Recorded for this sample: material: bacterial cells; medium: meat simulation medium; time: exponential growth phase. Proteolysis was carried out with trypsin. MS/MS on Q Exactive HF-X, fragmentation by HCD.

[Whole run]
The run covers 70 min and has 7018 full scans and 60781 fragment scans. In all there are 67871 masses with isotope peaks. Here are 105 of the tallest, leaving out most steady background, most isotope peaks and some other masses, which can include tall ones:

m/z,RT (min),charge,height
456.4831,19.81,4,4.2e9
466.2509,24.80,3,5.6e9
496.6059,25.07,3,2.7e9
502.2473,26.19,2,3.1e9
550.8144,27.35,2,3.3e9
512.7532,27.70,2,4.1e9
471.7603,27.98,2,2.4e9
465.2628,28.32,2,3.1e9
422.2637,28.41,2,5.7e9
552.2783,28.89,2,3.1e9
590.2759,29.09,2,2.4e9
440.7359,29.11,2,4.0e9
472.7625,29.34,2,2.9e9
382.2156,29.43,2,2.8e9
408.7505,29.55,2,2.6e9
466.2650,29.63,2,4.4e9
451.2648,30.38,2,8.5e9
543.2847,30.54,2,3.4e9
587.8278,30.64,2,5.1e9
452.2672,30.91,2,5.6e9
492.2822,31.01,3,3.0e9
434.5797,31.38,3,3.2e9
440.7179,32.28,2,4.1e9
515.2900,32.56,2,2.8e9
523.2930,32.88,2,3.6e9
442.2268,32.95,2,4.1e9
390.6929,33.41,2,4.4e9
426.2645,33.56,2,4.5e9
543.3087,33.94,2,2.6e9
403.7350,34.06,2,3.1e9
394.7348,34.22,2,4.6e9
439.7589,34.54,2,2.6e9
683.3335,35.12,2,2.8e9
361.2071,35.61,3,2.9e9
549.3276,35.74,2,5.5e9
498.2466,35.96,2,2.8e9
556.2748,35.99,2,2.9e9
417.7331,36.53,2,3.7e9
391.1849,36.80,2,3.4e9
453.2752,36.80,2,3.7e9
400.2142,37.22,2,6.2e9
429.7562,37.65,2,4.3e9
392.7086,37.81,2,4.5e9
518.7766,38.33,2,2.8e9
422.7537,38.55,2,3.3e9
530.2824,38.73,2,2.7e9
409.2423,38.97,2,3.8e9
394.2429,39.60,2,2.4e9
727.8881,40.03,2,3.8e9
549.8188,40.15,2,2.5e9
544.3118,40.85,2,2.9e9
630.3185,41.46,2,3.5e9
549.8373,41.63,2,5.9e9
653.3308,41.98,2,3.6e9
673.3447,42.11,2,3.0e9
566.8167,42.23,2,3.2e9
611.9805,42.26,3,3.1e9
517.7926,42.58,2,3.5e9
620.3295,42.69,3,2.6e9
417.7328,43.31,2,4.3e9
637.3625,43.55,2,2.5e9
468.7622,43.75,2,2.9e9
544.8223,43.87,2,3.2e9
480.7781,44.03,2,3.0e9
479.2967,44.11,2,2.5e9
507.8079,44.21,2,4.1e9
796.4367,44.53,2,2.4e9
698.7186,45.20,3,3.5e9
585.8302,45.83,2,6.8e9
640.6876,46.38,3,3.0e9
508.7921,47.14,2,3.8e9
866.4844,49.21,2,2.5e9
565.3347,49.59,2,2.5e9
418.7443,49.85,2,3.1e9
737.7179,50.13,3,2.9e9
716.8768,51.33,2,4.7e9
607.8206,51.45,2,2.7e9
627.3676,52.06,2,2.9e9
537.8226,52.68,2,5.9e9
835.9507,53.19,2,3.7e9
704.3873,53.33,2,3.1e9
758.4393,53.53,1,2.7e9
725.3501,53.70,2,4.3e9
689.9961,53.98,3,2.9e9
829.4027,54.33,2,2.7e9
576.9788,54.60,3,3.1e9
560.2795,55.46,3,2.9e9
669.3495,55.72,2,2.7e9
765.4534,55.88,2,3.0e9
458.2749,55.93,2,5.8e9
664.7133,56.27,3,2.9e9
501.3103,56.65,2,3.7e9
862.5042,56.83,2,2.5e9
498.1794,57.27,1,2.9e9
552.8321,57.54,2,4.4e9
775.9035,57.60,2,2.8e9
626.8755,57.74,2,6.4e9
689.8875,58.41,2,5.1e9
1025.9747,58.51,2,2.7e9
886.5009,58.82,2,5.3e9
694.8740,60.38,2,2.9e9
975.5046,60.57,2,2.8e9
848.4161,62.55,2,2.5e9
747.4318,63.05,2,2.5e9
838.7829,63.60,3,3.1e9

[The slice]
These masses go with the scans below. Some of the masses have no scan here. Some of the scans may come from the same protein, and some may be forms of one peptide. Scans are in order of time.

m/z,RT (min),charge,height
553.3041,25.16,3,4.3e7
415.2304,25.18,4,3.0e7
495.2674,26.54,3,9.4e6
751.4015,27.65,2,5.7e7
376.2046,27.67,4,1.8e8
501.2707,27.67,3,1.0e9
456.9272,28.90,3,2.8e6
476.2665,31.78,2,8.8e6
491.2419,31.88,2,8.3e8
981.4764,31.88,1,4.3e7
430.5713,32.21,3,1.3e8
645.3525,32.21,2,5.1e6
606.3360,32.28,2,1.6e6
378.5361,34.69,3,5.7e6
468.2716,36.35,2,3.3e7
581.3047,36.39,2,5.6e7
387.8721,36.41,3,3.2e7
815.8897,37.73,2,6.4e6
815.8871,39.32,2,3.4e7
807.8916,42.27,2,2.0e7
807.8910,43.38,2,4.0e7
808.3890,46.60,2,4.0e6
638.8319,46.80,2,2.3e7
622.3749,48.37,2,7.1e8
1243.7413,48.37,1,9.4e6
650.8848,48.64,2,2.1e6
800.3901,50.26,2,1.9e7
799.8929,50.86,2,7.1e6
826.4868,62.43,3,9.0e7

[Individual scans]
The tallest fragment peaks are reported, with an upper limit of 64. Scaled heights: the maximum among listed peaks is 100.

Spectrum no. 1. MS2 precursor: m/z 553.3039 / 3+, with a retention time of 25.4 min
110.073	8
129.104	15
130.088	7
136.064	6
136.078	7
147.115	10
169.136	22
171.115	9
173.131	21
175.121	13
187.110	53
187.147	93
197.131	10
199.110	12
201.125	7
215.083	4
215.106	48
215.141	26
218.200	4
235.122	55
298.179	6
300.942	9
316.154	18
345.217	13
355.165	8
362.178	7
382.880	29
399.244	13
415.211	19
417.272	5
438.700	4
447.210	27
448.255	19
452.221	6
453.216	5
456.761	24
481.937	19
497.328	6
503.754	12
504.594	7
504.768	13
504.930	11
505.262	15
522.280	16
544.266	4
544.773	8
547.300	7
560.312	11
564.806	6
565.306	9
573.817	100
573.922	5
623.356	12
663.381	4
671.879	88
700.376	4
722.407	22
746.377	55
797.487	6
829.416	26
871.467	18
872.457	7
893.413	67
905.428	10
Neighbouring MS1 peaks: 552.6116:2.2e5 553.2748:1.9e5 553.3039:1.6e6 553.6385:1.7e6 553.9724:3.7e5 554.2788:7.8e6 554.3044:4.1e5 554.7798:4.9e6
Matched peaks:
ion	m/z
y1 +R	175.121
y4 +PPK	497.328
y7 +GSR	797.487
y7²⁺	399.244
y8²⁺ +N[Deamidated]	456.761
y10²⁺ +PH	573.817
y11²⁺ +V	623.356
y12²⁺ +P	671.879
y13²⁺ +T	722.407
y13³⁺	481.937
b2 +DV	215.106
b3 +T	316.154
y8-NH3²⁺	448.255
y10-H2O²⁺	564.806
y10-NH3²⁺	565.306
a2	187.110
precursor-H2O³⁺	547.300
internal PV-CO	169.136
internal TP-CO	171.115
internal VT-CO	173.131
internal PV	197.131
internal TP	199.110
internal VT	201.125
internal PH	235.122
internal VTP	298.179
H immonium	110.073
Ranking:
- DVTPVPHN[Deamidated]GSRPPKR	0.99
Protein: Small ribosomal subunit protein uS11 (rpsK, A0AB35G0P9)

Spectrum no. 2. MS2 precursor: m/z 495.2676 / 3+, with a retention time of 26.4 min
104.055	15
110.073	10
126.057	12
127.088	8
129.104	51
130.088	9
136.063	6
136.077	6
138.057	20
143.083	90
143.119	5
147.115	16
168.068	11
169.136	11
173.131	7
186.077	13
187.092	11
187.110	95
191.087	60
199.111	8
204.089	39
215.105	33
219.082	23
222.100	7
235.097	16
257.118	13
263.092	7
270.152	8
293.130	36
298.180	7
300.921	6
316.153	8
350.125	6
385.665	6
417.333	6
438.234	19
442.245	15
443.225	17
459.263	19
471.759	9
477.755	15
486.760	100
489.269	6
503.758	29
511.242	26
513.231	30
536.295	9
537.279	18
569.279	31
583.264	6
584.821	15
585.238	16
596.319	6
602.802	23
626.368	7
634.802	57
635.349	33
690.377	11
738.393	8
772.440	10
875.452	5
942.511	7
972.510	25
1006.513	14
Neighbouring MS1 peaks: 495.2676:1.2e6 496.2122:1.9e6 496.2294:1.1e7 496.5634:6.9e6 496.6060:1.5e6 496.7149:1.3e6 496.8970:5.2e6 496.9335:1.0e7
Compared with scan 1, the neutral mass is about 174.11 Da lighter. Recurring here: scan 1's b2 and b3. Shifted by that mass, divided by the ion's charge: that scan's y10²⁺ to 486.760 (y9²⁺ here), y11²⁺ to 536.295 (y10²⁺ here), y12²⁺ to 584.821 (y11²⁺ here), y13²⁺ to 635.349 (y12²⁺ here).
Matched peaks:
ion	m/z
y1 +K	147.115
y7	738.393
y8 +H	875.452
y8²⁺	438.234
y9 +P	972.510
y9²⁺	486.760
y10²⁺ +V	536.295
y11²⁺ +P	584.821
y12²⁺ +T	635.349
b2 +DV	215.105
b3 +T	316.153
y1-H2O	129.104
y1-NH3	130.088
y9-H2O²⁺	477.755
a2	187.110
precursor-H2O³⁺	489.269
internal VTP	298.180
H immonium	110.073
Ranking:
- DVTPVPHN[Ammonia-loss]GSRPPK	0.65
Protein: Small ribosomal subunit protein uS11 (rpsK, A0AB35G0P9), if the peptide is right

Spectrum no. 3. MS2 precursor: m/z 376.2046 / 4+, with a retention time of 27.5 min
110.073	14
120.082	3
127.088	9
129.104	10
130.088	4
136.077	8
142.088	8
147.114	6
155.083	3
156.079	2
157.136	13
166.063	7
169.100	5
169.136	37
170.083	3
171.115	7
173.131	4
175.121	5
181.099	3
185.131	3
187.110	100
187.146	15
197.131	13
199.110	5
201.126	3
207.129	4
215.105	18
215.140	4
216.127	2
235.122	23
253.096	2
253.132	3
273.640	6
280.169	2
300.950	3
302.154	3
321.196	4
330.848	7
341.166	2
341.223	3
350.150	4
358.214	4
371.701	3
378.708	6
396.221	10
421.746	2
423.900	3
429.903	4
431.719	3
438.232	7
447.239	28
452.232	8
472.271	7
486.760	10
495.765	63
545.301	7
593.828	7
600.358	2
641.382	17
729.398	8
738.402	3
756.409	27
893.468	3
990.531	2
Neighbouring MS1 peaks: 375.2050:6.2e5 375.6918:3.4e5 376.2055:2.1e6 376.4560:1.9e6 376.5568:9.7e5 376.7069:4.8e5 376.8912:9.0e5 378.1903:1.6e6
Relative to scan 1, the neutral mass is about 156.10 Da lighter. Recurring here: that scan's b2. Moved by the same mass, divided by the ion's charge: scan 1's y4 to 341.223 (y3 here), y7 to 641.382 (y6 here), y7²⁺ to 321.196 (y6²⁺ here), y8²⁺ to 378.708 (y7²⁺ here), y10²⁺ to 495.765 (y9²⁺ here).
Matched peaks:
ion	m/z
y1 +K	147.114
y3 +PP	341.223
y3²⁺	171.115
y6 +GSR	641.382
y6²⁺	321.196
y7 +N[Deamidated]	756.409
y7²⁺	378.708
y8 +H	893.468
y8²⁺	447.239
y9 +P	990.531
y9²⁺	495.765
y9³⁺	330.848
y10²⁺ +V	545.301
y11²⁺ +P	593.828
y11³⁺	396.221
y12³⁺ +T	429.903
b2 +DV	215.105
y1-H2O	129.104
y1-NH3	130.088
y7-H2O	738.402
y8-H2O²⁺	438.232
y9-H2O²⁺	486.760
a2	187.110
precursor-H2O⁴⁺	371.701
internal PV-CO	169.136
internal VT-CO	173.131
internal TP-H2O	181.099
internal PV	197.131
internal TP	199.110
internal VT	201.126
internal PH-CO	207.129
internal PH	235.122
internal HN[Deamidated]	253.096
internal PHN[Deamidated]	350.150
H immonium	110.073
Ranking:
- DVTPVPHN[Deamidated]GSRPPK	0.99
Protein: Small ribosomal subunit protein uS11 (rpsK, A0AB35G0P9)

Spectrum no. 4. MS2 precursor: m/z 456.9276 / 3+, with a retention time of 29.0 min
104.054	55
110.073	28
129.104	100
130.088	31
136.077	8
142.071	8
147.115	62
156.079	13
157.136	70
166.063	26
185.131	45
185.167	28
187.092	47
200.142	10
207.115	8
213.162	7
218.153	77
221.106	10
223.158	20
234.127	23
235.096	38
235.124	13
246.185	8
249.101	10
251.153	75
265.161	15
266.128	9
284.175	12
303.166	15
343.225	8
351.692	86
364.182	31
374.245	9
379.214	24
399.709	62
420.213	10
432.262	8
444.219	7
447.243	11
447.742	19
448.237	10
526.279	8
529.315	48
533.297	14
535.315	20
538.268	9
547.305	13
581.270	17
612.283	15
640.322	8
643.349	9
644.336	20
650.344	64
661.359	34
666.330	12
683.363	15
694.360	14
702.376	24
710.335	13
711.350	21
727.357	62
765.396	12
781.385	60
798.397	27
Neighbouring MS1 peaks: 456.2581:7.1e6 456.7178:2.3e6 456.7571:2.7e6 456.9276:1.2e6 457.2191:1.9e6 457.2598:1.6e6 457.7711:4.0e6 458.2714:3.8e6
Matched peaks:
ion	m/z
y4	432.262
y5 +P	529.315
y5²⁺	265.161
b4	612.283
b5 +V	711.350
y9-NH3²⁺	533.297
a5	683.363
Y immonium	136.077
Ranking:
- REYYVKPSVAR picked at isotope +1	0.55
Protein: Small ribosomal subunit protein bS21 (rpsU, A0AB35G0Y4), if the peptide is right

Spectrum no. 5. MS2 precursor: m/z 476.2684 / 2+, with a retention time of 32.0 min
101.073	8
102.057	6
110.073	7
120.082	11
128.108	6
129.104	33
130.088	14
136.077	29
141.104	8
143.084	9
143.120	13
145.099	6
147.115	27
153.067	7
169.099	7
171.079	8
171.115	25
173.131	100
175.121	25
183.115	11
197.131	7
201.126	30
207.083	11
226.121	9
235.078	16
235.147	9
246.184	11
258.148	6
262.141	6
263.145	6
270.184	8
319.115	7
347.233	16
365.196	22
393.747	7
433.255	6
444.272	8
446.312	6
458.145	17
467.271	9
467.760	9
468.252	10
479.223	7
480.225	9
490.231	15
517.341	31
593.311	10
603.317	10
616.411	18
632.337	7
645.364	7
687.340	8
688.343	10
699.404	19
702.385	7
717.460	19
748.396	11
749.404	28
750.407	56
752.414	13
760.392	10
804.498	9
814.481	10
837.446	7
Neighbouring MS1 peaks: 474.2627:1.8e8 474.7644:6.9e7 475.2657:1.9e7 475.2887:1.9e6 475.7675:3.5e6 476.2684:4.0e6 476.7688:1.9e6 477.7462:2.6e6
Matched peaks:
ion	m/z
y1 +K	147.115
y2 +V	246.184
y3 +T	347.233
y5 +AV	517.341
y6 +V	616.411
y7 +T	717.460
y8 +S	804.498
b2 +M[Oxidation]S	235.078
y1-H2O	129.104
y1-NH3	130.088
y8-H2O²⁺	393.747
b2-CH4SO	171.079
b7-H2O	688.343
a2	207.083
precursor-CH4SO²⁺	444.272
precursor-NH3²⁺	467.760
internal VAV	270.184
Ranking:
- M[Oxidation]STVAVTVK	0.99
Protein: Small ribosomal subunit protein uS11 (rpsK, A0AB35G0P9)

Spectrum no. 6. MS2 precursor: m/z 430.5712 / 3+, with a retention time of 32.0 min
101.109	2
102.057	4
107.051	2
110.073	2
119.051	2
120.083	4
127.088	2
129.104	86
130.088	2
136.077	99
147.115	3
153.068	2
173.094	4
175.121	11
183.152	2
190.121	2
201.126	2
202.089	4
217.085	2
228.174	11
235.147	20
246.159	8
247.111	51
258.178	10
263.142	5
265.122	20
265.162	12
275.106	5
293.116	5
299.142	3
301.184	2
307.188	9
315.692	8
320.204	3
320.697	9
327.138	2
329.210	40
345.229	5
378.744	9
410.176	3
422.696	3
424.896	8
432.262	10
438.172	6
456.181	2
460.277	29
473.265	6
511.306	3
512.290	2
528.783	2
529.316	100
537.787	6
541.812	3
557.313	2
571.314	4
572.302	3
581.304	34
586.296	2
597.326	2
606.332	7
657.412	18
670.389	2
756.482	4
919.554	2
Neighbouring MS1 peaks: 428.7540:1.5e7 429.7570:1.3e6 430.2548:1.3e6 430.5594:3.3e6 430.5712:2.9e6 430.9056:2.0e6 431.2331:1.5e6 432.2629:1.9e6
Matched peaks:
ion	m/z
y1 +R	175.121
y4²⁺ +ALR	258.178
y5²⁺ +D	315.692
y8²⁺ +SLD	473.265
y9²⁺ +E	537.787
y10²⁺ +S	581.304
b3²⁺ +KSE	173.094
y9-H2O²⁺	528.783
y10-H2O²⁺	572.302
a1	101.109
precursor-NH3³⁺	424.896
E immonium	102.057
Ranking:
- KSESLDDALRR	0.90
Protein: Small ribosomal subunit protein bS21 (rpsU, A0AB35G0Y4)

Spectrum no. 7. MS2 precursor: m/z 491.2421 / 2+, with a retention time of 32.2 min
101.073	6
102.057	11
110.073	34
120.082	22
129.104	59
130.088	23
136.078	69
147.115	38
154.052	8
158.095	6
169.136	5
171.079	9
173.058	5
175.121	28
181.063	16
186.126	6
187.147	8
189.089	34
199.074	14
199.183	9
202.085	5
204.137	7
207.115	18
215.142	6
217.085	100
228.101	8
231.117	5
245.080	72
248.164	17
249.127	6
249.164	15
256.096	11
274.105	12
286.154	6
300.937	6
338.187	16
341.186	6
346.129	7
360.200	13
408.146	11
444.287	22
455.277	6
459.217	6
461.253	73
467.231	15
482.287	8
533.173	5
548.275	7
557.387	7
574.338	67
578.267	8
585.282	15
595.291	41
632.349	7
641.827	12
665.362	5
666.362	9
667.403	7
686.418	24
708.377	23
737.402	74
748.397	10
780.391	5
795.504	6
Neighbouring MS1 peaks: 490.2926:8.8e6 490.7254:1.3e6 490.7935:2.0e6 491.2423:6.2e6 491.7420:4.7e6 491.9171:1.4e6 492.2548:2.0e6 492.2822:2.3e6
Matched peaks:
ion	m/z
y1 +R	175.121
y2 +Y	338.187
y3 +E	467.231
y4 +Q	595.291
y5 +L	708.377
b2 +DG	173.058
b3 +T	274.105
y1-NH3	158.095
y4-NH3	578.267
b3-H2O	256.096
Q immonium	101.073
E immonium	102.057
Y immonium	136.078
Ranking:
- DGTLQEYR	0.99
Protein: Small ribosomal subunit protein bS21 (rpsU, A0AB35G0Y4)

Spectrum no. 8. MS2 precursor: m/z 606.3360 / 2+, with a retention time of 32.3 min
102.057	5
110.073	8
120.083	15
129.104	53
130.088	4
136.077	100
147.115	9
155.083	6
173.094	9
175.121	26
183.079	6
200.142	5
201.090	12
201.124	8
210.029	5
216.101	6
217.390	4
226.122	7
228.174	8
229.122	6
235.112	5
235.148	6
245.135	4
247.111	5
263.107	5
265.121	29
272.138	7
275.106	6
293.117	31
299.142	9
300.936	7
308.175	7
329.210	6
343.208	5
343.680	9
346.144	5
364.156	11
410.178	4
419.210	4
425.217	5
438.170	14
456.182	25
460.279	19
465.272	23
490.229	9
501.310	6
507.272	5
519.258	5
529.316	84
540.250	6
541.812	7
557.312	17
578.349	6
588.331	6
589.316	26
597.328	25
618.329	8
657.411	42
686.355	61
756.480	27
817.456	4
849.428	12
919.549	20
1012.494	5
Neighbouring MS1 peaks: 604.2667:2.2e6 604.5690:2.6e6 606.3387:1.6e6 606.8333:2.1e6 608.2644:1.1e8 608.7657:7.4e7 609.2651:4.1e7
Matched peaks:
ion	m/z
y1 +R	175.121
y5	529.316
y6 +K	657.411
y6²⁺	329.210
y7 +V	756.480
y8 +Y	919.549
y8²⁺	460.279
y9²⁺ +Y	541.812
b2 +EY	293.117
b3 +Y	456.182
b2-H2O	275.106
b3-H2O	438.170
b7-H2O	849.428
b7-H2O²⁺	425.217
a1	102.057
a2	265.121
precursor-H2O²⁺	597.328
internal VK	228.174
Y immonium	136.077
Ranking:
- EYYVKPSVAR	0.90
Protein: Small ribosomal subunit protein bS21 (rpsU, A0AB35G0Y4)

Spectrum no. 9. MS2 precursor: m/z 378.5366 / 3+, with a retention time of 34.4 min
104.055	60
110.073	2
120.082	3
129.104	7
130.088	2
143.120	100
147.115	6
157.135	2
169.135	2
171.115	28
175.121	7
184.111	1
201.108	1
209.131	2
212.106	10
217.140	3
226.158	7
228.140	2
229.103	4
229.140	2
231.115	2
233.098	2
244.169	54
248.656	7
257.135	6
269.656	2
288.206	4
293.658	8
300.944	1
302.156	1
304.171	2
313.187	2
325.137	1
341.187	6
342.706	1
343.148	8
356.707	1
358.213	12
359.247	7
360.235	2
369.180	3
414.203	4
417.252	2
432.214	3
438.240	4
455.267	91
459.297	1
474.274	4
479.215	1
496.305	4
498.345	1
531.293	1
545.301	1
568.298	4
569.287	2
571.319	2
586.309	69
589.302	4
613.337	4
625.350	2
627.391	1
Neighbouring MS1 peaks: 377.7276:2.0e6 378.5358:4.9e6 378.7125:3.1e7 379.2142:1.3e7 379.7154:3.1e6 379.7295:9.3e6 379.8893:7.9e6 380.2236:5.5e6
Matched peaks: no assignments
Ranking: unassigned

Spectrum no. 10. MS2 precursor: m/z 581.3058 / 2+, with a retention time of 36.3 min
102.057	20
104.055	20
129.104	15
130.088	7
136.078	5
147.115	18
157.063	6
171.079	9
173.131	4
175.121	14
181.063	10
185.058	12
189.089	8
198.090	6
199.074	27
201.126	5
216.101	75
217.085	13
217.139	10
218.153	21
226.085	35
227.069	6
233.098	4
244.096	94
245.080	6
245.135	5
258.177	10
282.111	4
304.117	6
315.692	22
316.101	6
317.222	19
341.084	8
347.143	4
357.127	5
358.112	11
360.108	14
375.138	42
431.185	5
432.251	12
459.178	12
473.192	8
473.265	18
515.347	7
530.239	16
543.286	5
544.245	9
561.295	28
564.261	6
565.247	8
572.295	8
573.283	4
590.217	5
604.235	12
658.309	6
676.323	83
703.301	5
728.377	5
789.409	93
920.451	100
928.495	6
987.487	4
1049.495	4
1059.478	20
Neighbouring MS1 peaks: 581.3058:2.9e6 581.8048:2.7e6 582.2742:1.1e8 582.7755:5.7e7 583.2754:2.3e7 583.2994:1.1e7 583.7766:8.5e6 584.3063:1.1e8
Compared with scan 6, this peptide measures about 128.09 Da lighter. The peaks in common include that scan's y1, y5²⁺ and y8²⁺.
Matched peaks:
ion	m/z
y1 +R	175.121
y4 +ALR	515.347
y5²⁺ +D	315.692
y8²⁺ +SLD	473.265
b2 +SE	217.085
b3 +S	304.117
b9	987.487
y6-NH3	728.377
y8-NH3	928.495
b2-H2O	199.074
a2	189.089
precursor-H2O²⁺	572.295
E immonium	102.057
Ranking:
- SESLDDALRR	0.90
Protein: Small ribosomal subunit protein bS21 (rpsU, A0AB35G0Y4)
Further peaks fit a co-eluting peptide: NEMIDEDVAK, charge 2, m/z 582.27; its peaks: y1 147.115, y2 218.153, b2 244.096, y3 317.222, b3 375.138, y4 432.251, y5 561.295, y6 676.323, y7 789.409, y8 920.451, y9 1049.495

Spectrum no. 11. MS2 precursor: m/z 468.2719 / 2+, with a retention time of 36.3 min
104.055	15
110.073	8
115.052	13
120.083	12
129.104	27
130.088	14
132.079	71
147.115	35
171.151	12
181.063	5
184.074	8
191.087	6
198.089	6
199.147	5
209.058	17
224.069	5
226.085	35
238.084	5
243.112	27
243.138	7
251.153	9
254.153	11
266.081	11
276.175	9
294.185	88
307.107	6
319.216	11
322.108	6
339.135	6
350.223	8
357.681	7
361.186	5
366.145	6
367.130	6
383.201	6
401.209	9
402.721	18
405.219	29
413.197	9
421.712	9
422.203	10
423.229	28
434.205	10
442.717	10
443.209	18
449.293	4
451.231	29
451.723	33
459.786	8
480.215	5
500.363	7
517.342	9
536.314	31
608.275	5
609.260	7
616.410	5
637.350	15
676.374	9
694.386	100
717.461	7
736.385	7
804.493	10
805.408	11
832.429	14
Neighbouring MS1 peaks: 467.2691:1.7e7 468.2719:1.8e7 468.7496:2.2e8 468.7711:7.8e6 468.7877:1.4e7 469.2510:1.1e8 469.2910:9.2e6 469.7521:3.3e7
Relative to scan 5, the neutral mass is about 15.99 Da lighter. Shared peaks include scan 5's y1, y5, y6, y7 and y8.
Matched peaks:
ion	m/z
y1 +K	147.115
y5	517.342
y6 +V	616.410
y7 +T	717.461
y8 +S	804.493
y1-H2O	129.104
y1-NH3	130.088
a2	191.087
M immonium	104.055
Ranking:
- MSTVAVTVK	0.90
Protein: Small ribosomal subunit protein uS11 (rpsK, A0AB35G0P9)

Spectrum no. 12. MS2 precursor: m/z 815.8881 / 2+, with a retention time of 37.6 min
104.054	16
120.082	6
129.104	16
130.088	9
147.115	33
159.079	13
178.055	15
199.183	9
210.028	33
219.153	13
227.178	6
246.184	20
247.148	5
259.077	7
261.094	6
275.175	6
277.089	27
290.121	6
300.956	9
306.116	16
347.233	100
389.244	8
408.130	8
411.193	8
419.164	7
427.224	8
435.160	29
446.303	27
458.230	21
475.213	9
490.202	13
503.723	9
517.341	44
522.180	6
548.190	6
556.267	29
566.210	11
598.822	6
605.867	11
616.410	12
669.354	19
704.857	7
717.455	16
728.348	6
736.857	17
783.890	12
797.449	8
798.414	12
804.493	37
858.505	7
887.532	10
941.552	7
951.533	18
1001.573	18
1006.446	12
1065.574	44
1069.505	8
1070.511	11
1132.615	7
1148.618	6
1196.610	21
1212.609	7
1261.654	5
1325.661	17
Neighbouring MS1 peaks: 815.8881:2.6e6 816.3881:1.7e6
Relative to scan 5, this peptide measures about 679.24 Da heavier. Recurring here: scan 5's y1, y2, y3, y5, y6, y7 and y8.
Matched peaks:
ion	m/z
y1 +K	147.115
y2 +V	246.184
y3 +T	347.233
y4 +V	446.303
y5 +A	517.341
y6 +V	616.410
y7 +T	717.455
y8 +S	804.493
y9 +M[Oxidation]	951.533
y10 +N	1065.574
y11 +M	1196.610
y12 +E	1325.661
y13²⁺ +M[Oxidation]	736.857
b2 +SA	159.079
b3 +M[Oxidation]	306.116
b4 +E	435.160
y1-H2O	129.104
y1-NH3	130.088
y9-CH4SO	887.532
y10-CH4SO	1001.573
y11-CH4SO	1132.615
y12-CH4SO	1261.654
y13-CH4SO²⁺	704.857
b5-H2O	548.190
precursor-CH4SO²⁺	783.890
internal M[Oxidation]E-H2O	259.077
internal EM	261.094
internal M[Oxidation]E	277.089
internal M[Oxidation]EM	408.130
M immonium	104.054
Ranking:
- SAM[Oxidation]EMNM[Oxidation]STVAVTVK	0.98
Protein: Small ribosomal subunit protein uS11 (rpsK, A0AB35G0P9)

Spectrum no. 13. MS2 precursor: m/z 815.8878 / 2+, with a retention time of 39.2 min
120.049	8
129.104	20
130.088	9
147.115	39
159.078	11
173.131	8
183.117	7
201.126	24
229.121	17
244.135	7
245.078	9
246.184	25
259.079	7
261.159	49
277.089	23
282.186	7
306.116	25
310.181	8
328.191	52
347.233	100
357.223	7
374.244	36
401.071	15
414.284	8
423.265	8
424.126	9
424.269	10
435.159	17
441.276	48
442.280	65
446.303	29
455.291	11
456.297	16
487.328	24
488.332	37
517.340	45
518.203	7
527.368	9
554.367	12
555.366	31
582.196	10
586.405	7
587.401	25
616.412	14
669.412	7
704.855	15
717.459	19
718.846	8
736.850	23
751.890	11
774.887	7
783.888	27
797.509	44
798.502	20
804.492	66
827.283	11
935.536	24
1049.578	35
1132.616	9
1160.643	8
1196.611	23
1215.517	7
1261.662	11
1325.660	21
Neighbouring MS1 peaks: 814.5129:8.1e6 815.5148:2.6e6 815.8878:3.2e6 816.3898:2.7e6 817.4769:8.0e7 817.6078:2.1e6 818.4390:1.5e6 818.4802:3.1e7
Same precursor as scan 12, but 2 min later. A modification may sit on another residue here, which would move the fragments between the two sites. Recurring here: scan 12's y4, y5, y6, y7, y8, y11, y12 and y13²⁺.
Matched peaks:
ion	m/z
y1 +K	147.115
y2 +V	246.184
y3 +T	347.233
y4 +V	446.303
y5 +A	517.340
y6 +V	616.412
y7 +T	717.459
y8 +S	804.492
y9 +M	935.536
y10 +N	1049.578
y11 +M[Oxidation]	1196.611
y12 +E	1325.660
y13²⁺ +M[Oxidation]	736.850
b2 +SA	159.078
b3 +M[Oxidation]	306.116
b4 +E	435.159
b5 +M[Oxidation]	582.196
b7 +NM	827.283
y1-H2O	129.104
y1-NH3	130.088
y11-CH4SO	1132.616
y12-CH4SO	1261.662
y13-CH4SO²⁺	704.855
precursor-CH4SO²⁺	783.888
internal TV-CO	173.131
internal TV-H2O	183.117
internal TV	201.126
internal M[Oxidation]E-H2O	259.079
internal M[Oxidation]E	277.089
internal M[Oxidation]EM[Oxidation]	424.126
Ranking:
- SAM[Oxidation]EM[Oxidation]NMSTVAVTVK	0.99
Protein: Small ribosomal subunit protein uS11 (rpsK, A0AB35G0P9)

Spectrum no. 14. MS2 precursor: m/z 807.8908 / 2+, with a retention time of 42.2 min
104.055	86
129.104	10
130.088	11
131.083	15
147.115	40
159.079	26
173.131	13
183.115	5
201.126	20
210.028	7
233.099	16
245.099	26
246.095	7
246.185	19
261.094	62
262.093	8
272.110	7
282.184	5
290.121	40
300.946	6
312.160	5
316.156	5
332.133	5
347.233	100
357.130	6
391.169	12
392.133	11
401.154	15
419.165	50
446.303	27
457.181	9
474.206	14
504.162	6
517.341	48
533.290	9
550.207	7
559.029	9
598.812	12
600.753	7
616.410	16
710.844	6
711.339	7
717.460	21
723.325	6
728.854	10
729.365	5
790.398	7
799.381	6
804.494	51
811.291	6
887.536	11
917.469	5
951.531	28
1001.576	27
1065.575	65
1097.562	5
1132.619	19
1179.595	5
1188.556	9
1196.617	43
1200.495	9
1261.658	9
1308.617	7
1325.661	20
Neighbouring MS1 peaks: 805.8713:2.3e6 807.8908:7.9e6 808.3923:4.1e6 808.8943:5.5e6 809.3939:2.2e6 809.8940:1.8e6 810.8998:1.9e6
Relative to scan 13, the neutral mass is about 15.99 Da lighter. Recurring here: scan 13's y3, y4, y5, y6, y7, y8, y11 and y12. Shifted by that mass, divided by the ion's charge: that scan's b3 to 290.121, b4 to 419.165, b7 to 811.291, y13²⁺ to 728.854.
Matched peaks:
ion	m/z
y1 +K	147.115
y2 +V	246.185
y3 +T	347.233
y4 +V	446.303
y5 +A	517.341
y6 +V	616.410
y7 +T	717.460
y8 +S	804.494
y9 +M[Oxidation]	951.531
y10 +N	1065.575
y10²⁺	533.290
y11 +M	1196.617
y11²⁺	598.812
y12 +E	1325.661
y13²⁺ +M	728.854
b2 +SA	159.079
b3 +M	290.121
b4 +E	419.165
b5 +M	550.207
b7 +NM[Oxidation]	811.291
y1-H2O	129.104
y1-NH3	130.088
y9-CH4SO	887.536
y10-CH4SO	1001.576
y11-CH4SO	1132.619
y11-NH3	1179.595
y12-CH4SO	1261.658
b3-H2O	272.110
b4-H2O	401.154
a2	131.083
a4	391.169
precursor-NH3²⁺	799.381
internal TV-CO	173.131
internal TV-H2O	183.115
internal TV	201.126
internal ME-CO	233.099
internal MN	246.095
internal ME	261.094
internal AME	332.133
M immonium	104.055
Ranking:
- SAMEMNM[Oxidation]STVAVTVK	0.99
Protein: Small ribosomal subunit protein uS11 (rpsK, A0AB35G0P9)

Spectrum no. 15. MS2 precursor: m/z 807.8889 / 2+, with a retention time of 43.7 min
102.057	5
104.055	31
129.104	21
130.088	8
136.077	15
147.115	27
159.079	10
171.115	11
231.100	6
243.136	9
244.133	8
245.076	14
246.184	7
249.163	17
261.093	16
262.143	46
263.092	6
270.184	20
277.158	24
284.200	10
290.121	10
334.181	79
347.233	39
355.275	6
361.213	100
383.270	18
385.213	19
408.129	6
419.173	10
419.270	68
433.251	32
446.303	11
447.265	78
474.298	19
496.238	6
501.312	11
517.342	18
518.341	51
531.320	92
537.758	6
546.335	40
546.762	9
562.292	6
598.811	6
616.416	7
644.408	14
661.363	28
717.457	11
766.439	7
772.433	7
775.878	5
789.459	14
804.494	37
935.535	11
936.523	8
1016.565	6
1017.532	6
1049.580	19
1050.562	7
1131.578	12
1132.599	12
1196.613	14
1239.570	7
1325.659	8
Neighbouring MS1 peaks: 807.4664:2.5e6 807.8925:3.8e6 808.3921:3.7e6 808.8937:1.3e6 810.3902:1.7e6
Same precursor as scan 14, but 2 min later. A modification may sit on another residue here, which would move the fragments between the two sites. Shared peaks include scan 14's y4, y5, y6, y7, y8, y11, y11²⁺ and y12.
Matched peaks:
ion	m/z
y1 +K	147.115
y2 +V	246.184
y3 +T	347.233
y4 +V	446.303
y5 +A	517.342
y6 +V	616.416
y7 +T	717.457
y8 +S	804.494
y9 +M	935.535
y10 +N	1049.580
y11 +M[Oxidation]	1196.613
y11²⁺	598.811
y12 +E	1325.659
b2 +SA	159.079
b3 +M	290.121
y1-H2O	129.104
y1-NH3	130.088
internal VAV	270.184
internal MEM[Oxidation]	408.129
E immonium	102.057
M immonium	104.055
Ranking:
- SAMEM[Oxidation]NMSTVAVTVK	0.99
Protein: Small ribosomal subunit protein uS11 (rpsK, A0AB35G0P9)

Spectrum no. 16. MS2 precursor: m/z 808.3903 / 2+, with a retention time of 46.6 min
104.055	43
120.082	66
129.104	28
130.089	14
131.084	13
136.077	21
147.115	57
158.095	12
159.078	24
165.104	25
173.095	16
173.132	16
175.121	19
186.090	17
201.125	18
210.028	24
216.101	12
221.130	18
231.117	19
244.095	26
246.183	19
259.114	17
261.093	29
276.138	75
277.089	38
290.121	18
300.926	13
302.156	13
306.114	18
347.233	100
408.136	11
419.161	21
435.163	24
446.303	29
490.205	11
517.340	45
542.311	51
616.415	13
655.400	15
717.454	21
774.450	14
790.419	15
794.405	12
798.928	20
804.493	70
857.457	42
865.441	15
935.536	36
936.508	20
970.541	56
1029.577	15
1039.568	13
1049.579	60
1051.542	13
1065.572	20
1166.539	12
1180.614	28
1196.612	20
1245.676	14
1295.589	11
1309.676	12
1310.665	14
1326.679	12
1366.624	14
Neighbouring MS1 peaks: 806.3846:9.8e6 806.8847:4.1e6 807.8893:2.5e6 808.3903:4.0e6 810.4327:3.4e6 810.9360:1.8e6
Matched peaks:
ion	m/z
y1 +K	147.115
y2 +V	246.183
y3 +T	347.233
y4 +V	446.303
y5 +A	517.340
y6 +V	616.415
y7 +T	717.454
y8 +S	804.493
y9 +M	935.536
y10 +N	1049.579
y11 +M	1180.614
y12 +E	1309.676
b2 +SA	159.078
b3 +M[Oxidation]	306.114
b4 +E	435.163
y1-H2O	129.104
y1-NH3	130.089
a2	131.084
M immonium	104.055
Ranking:
- SAM[Oxidation]EMNMSTVAVTVK picked at isotope +1	0.70
- SAMEM[Oxidation]NMSTVAVTVK picked at isotope +1	0.30
Same sequence; the site is what is uncertain.
Protein: Small ribosomal subunit protein uS11 (rpsK, A0AB35G0P9)

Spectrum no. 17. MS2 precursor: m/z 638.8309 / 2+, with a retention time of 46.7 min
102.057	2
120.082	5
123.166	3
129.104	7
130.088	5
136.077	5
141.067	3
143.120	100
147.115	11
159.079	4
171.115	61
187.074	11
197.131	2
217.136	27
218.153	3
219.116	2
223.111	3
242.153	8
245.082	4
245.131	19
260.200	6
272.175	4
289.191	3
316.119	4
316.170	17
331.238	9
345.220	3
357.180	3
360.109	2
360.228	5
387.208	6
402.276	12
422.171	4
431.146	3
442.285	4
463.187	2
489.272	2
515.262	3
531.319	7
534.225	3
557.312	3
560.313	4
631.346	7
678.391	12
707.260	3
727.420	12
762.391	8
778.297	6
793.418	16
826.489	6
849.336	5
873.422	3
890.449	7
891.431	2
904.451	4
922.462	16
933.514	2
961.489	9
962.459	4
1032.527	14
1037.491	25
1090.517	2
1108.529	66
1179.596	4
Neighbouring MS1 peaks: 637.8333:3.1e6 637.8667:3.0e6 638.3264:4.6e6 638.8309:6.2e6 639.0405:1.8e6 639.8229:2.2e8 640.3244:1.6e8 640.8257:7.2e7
Matched peaks:
ion	m/z
y1 +K	147.115
y2 +A	218.153
y3 +A	289.191
y4 +A	360.228
y5 +E	489.272
y6 +A	560.313
y7 +A	631.346
y8 +M	762.391
y9 +Q	890.449
y10 +A	961.489
y11 +A	1032.527
y12 +F	1179.596
b2 +PF	245.131
b3 +A	316.170
b4 +A	387.208
b5 +Q	515.262
y1-H2O	129.104
y1-NH3	130.088
y9-NH3	873.422
a2	217.136
E immonium	102.057
F immonium	120.082
Ranking:
- PFAAQMAAEAAAK	0.99
Protein: Small ribosomal subunit protein uS11 (rpsK, A0AB35G0P9)

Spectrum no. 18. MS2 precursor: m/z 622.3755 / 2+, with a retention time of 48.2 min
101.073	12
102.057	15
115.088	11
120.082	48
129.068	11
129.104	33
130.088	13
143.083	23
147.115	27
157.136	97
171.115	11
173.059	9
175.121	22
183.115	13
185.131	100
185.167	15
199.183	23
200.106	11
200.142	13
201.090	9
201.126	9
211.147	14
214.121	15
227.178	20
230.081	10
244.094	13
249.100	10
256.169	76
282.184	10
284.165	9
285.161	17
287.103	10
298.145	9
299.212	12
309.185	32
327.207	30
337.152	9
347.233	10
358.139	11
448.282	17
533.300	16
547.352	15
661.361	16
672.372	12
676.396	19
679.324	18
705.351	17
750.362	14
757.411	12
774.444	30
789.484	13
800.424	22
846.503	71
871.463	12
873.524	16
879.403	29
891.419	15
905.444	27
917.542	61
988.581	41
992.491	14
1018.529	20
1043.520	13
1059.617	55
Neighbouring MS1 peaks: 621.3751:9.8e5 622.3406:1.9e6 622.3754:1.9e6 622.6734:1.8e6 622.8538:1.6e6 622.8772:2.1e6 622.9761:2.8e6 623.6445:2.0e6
Matched peaks:
ion	m/z
y1 +K	147.115
y3 +SI	347.233
y4 +T	448.282
y5 +V	547.352
y6 +E	676.396
y7 +L	789.484
y8 +G	846.503
y9 +A	917.542
y10 +A	988.581
y11 +A	1059.617
b2 +AL	185.131
b3 +A	256.169
b4 +A	327.207
y1-H2O	129.104
y1-NH3	130.088
a2	157.136
a4	299.212
internal AG-CO	101.073
internal AA-CO	115.088
internal AG	129.068
internal AA	143.083
internal GL	171.115
internal VT-H2O	183.115
internal AAG	200.106
internal VT	201.126
internal AAA	214.121
E immonium	102.057
Ranking:
- ALAAAGLEVTSIK	0.99
Protein: Small ribosomal subunit protein uS11 (rpsK, A0AB35G0P9)
Further peaks fit a co-eluting peptide: HLQDGQAELVLQEASVK, charge 3, m/z 622.34; its peaks: y5 533.300, y6 661.361, b6 679.324, b7 750.362, y7 774.444, b8 879.403, b9 992.491

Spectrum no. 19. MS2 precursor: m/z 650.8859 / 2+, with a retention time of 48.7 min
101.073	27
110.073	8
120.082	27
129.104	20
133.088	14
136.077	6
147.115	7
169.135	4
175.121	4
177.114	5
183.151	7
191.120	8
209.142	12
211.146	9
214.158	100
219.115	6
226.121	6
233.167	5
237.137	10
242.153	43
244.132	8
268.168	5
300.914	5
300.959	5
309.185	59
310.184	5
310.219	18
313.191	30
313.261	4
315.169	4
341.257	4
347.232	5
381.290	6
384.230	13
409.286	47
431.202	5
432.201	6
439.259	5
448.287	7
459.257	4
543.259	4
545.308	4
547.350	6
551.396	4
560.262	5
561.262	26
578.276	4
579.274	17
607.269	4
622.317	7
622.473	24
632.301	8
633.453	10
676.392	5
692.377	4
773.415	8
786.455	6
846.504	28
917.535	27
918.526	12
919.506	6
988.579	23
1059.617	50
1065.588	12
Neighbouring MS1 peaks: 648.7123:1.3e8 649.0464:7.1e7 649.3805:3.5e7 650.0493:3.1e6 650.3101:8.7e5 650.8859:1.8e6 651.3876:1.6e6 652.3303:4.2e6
Compared with scan 18, the neutral mass is about 57.02 Da heavier. The peaks in common include scan 18's y1, y3, y5, y6, y8, y9, y10 and y11. Moved by the same mass: scan 18's b2 to 242.153, b3 to 313.191, b4 to 384.230.
Matched peaks:
ion	m/z
y1 +K	147.115
y3 +SI	347.232
y5 +VT	547.350
y6 +E	676.392
y8 +GL	846.504
y9 +A	917.535
y10 +A	988.579
y11 +A	1059.617
b2 +[Carbamidomethyl]-AL	242.153
b3 +A	313.191
b4 +A	384.230
y1-H2O	129.104
a1	101.073
a2	214.158
Ranking:
- [Carbamidomethyl]-ALAAAGLEVTSIK	0.65
Protein: Small ribosomal subunit protein uS11 (rpsK, A0AB35G0P9), if the peptide is right

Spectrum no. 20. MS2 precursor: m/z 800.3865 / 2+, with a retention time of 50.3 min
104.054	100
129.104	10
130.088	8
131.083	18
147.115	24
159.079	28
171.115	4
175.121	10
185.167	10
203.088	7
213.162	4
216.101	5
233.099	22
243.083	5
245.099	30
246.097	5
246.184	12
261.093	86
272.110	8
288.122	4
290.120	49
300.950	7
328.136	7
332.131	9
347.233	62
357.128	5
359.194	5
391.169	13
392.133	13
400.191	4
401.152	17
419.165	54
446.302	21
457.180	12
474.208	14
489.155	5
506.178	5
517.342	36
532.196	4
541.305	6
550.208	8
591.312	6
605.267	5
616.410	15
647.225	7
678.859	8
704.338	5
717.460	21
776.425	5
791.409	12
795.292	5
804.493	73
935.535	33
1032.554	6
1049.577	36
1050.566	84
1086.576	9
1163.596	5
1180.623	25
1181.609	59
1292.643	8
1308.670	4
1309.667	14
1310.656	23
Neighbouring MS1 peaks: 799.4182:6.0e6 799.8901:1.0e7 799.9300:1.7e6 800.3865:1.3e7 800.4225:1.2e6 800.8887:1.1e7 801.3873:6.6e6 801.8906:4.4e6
Relative to scan 15, the neutral mass is about 15.00 Da lighter. Shared peaks include that scan's y2, y3, y4, y5, y6, y7, y8 and y9. Shifted by that mass, divided by the ion's charge: that scan's y11 to 1181.609, y11²⁺ to 591.312, y12 to 1310.656.
Matched peaks:
ion	m/z
y1 +K	147.115
y2 +V	246.184
y3 +T	347.233
y4 +V	446.302
y5 +A	517.342
y6 +V	616.410
y7 +T	717.460
y8 +S	804.493
y9 +M	935.535
y10 +N[Deamidated]	1050.566
y11 +M	1181.609
y11²⁺	591.312
y12 +E	1310.656
b2 +SA	159.079
b3 +M	290.120
b4 +E	419.165
b5 +M	550.208
y1-H2O	129.104
y1-NH3	130.088
y10-H2O	1032.554
y11-H2O	1163.596
y12-H2O	1292.643
b3-H2O	272.110
b4-H2O	401.152
b5-H2O	532.196
b6-H2O	647.225
a2	131.083
a4	391.169
internal VA	171.115
internal AM	203.088
internal ME-CO	233.099
internal ME-H2O	243.083
internal ME	261.093
internal AME	332.131
internal STVA	359.194
internal MEM	392.133
M immonium	104.054
Ranking:
- SAMEMN[Deamidated]MSTVAVTVK	0.70
- SAMEMNMSTVAVTVK picked at isotope +1	0.30
The 1 Da shift has two readings: isotope or deamidation.
Protein: Small ribosomal subunit protein uS11 (rpsK, A0AB35G0P9)

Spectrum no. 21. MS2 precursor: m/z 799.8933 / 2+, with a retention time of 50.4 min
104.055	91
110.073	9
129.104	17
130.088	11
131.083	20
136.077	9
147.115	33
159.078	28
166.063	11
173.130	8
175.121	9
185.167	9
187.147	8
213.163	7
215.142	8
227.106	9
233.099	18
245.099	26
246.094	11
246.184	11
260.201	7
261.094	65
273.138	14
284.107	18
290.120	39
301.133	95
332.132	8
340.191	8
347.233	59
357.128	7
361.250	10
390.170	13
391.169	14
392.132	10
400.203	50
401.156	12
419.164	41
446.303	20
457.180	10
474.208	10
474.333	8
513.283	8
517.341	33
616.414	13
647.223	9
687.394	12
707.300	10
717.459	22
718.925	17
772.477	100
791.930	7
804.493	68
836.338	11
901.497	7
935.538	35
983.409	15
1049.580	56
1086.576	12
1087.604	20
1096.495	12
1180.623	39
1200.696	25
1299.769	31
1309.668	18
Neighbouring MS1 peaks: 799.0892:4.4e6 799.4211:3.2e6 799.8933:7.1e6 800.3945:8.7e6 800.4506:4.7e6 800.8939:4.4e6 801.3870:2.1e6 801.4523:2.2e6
Relative to scan 15, this peptide measures about 15.99 Da lighter. Recurring here: that scan's y3, y4, y5, y6, y7, y8, y9 and y10. Moved by the same mass: that scan's y11 to 1180.623, y12 to 1309.668.
Matched peaks:
ion	m/z
y1 +K	147.115
y2 +V	246.184
y3 +T	347.233
y4 +V	446.303
y5 +A	517.341
y6 +V	616.414
y7 +T	717.459
y8 +S	804.493
y9 +M	935.538
y10 +N	1049.580
y11 +M	1180.623
y12 +E	1309.668
b2 +SA	159.078
b3 +M	290.120
b4 +E	419.164
y1-H2O	129.104
y1-NH3	130.088
b4-H2O	401.156
b6-NH3	647.223
a2	131.083
a4	391.169
internal ME-CO	233.099
internal MN	246.094
internal ME	261.094
internal AME	332.132
M immonium	104.055
Ranking:
- SAMEMNMSTVAVTVK	0.99
Protein: Small ribosomal subunit protein uS11 (rpsK, A0AB35G0P9)

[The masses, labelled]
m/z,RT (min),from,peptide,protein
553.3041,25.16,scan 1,DVTPVPHN[Deamidated]GSRPPKR,rpsK
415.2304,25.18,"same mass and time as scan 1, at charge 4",DVTPVPHN[Deamidated]GSRPPKR,rpsK
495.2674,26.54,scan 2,DVTPVPHN[Ammonia-loss]GSRPPK (uncertain),"rpsK, if the peptide is right"
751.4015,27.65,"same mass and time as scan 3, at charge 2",DVTPVPHN[Deamidated]GSRPPK,rpsK
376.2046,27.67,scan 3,DVTPVPHN[Deamidated]GSRPPK,rpsK
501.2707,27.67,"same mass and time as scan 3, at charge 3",DVTPVPHN[Deamidated]GSRPPK,rpsK
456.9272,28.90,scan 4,REYYVKPSVAR picked at isotope +1 (uncertain),"rpsU, if the peptide is right"
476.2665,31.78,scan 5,M[Oxidation]STVAVTVK,rpsK
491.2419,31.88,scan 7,DGTLQEYR,rpsU
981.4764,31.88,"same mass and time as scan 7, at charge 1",DGTLQEYR,rpsU
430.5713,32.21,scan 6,KSESLDDALRR,rpsU
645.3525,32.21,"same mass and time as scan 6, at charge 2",KSESLDDALRR,rpsU
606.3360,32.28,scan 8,EYYVKPSVAR,rpsU
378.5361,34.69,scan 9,unknown,-
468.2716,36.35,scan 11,MSTVAVTVK,rpsK
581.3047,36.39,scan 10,SESLDDALRR,rpsU
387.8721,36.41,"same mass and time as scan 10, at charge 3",SESLDDALRR,rpsU
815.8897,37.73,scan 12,SAM[Oxidation]EMNM[Oxidation]STVAVTVK,rpsK
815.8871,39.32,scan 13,SAM[Oxidation]EM[Oxidation]NMSTVAVTVK,rpsK
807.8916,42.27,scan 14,SAMEMNM[Oxidation]STVAVTVK,rpsK
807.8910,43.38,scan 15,SAMEM[Oxidation]NMSTVAVTVK,rpsK
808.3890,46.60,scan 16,SAM[Oxidation]EMNMSTVAVTVK picked at isotope +1 (site uncertain),rpsK
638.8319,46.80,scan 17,PFAAQMAAEAAAK,rpsK
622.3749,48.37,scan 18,ALAAAGLEVTSIK,rpsK
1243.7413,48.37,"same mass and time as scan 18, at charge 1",ALAAAGLEVTSIK,rpsK
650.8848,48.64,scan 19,[Carbamidomethyl]-ALAAAGLEVTSIK (uncertain),"rpsK, if the peptide is right"
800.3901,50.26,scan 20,SAMEMN[Deamidated]MSTVAVTVK (uncertain),rpsK
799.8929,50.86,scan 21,SAMEMNMSTVAVTVK,rpsK
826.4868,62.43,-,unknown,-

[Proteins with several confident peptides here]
- Scans 1, 3, 5, 11, 12, 13, 14, 15, 16, 17, 18, 20 and 21: 6 peptides of Small ribosomal subunit protein uS11 (rpsK, A0AB35G0P9). These scans cover residues 59-86 and 98-125 of its 128 residues. Scans 2 and 19 may belong here too.
- Scans 6, 7, 8 and 10: 4 peptides of Small ribosomal subunit protein bS21 (rpsU, A0AB35G0Y4). These scans cover residues 8-18, 26-33 and 36-45 of its 61 residues. Scan 4 may belong here too.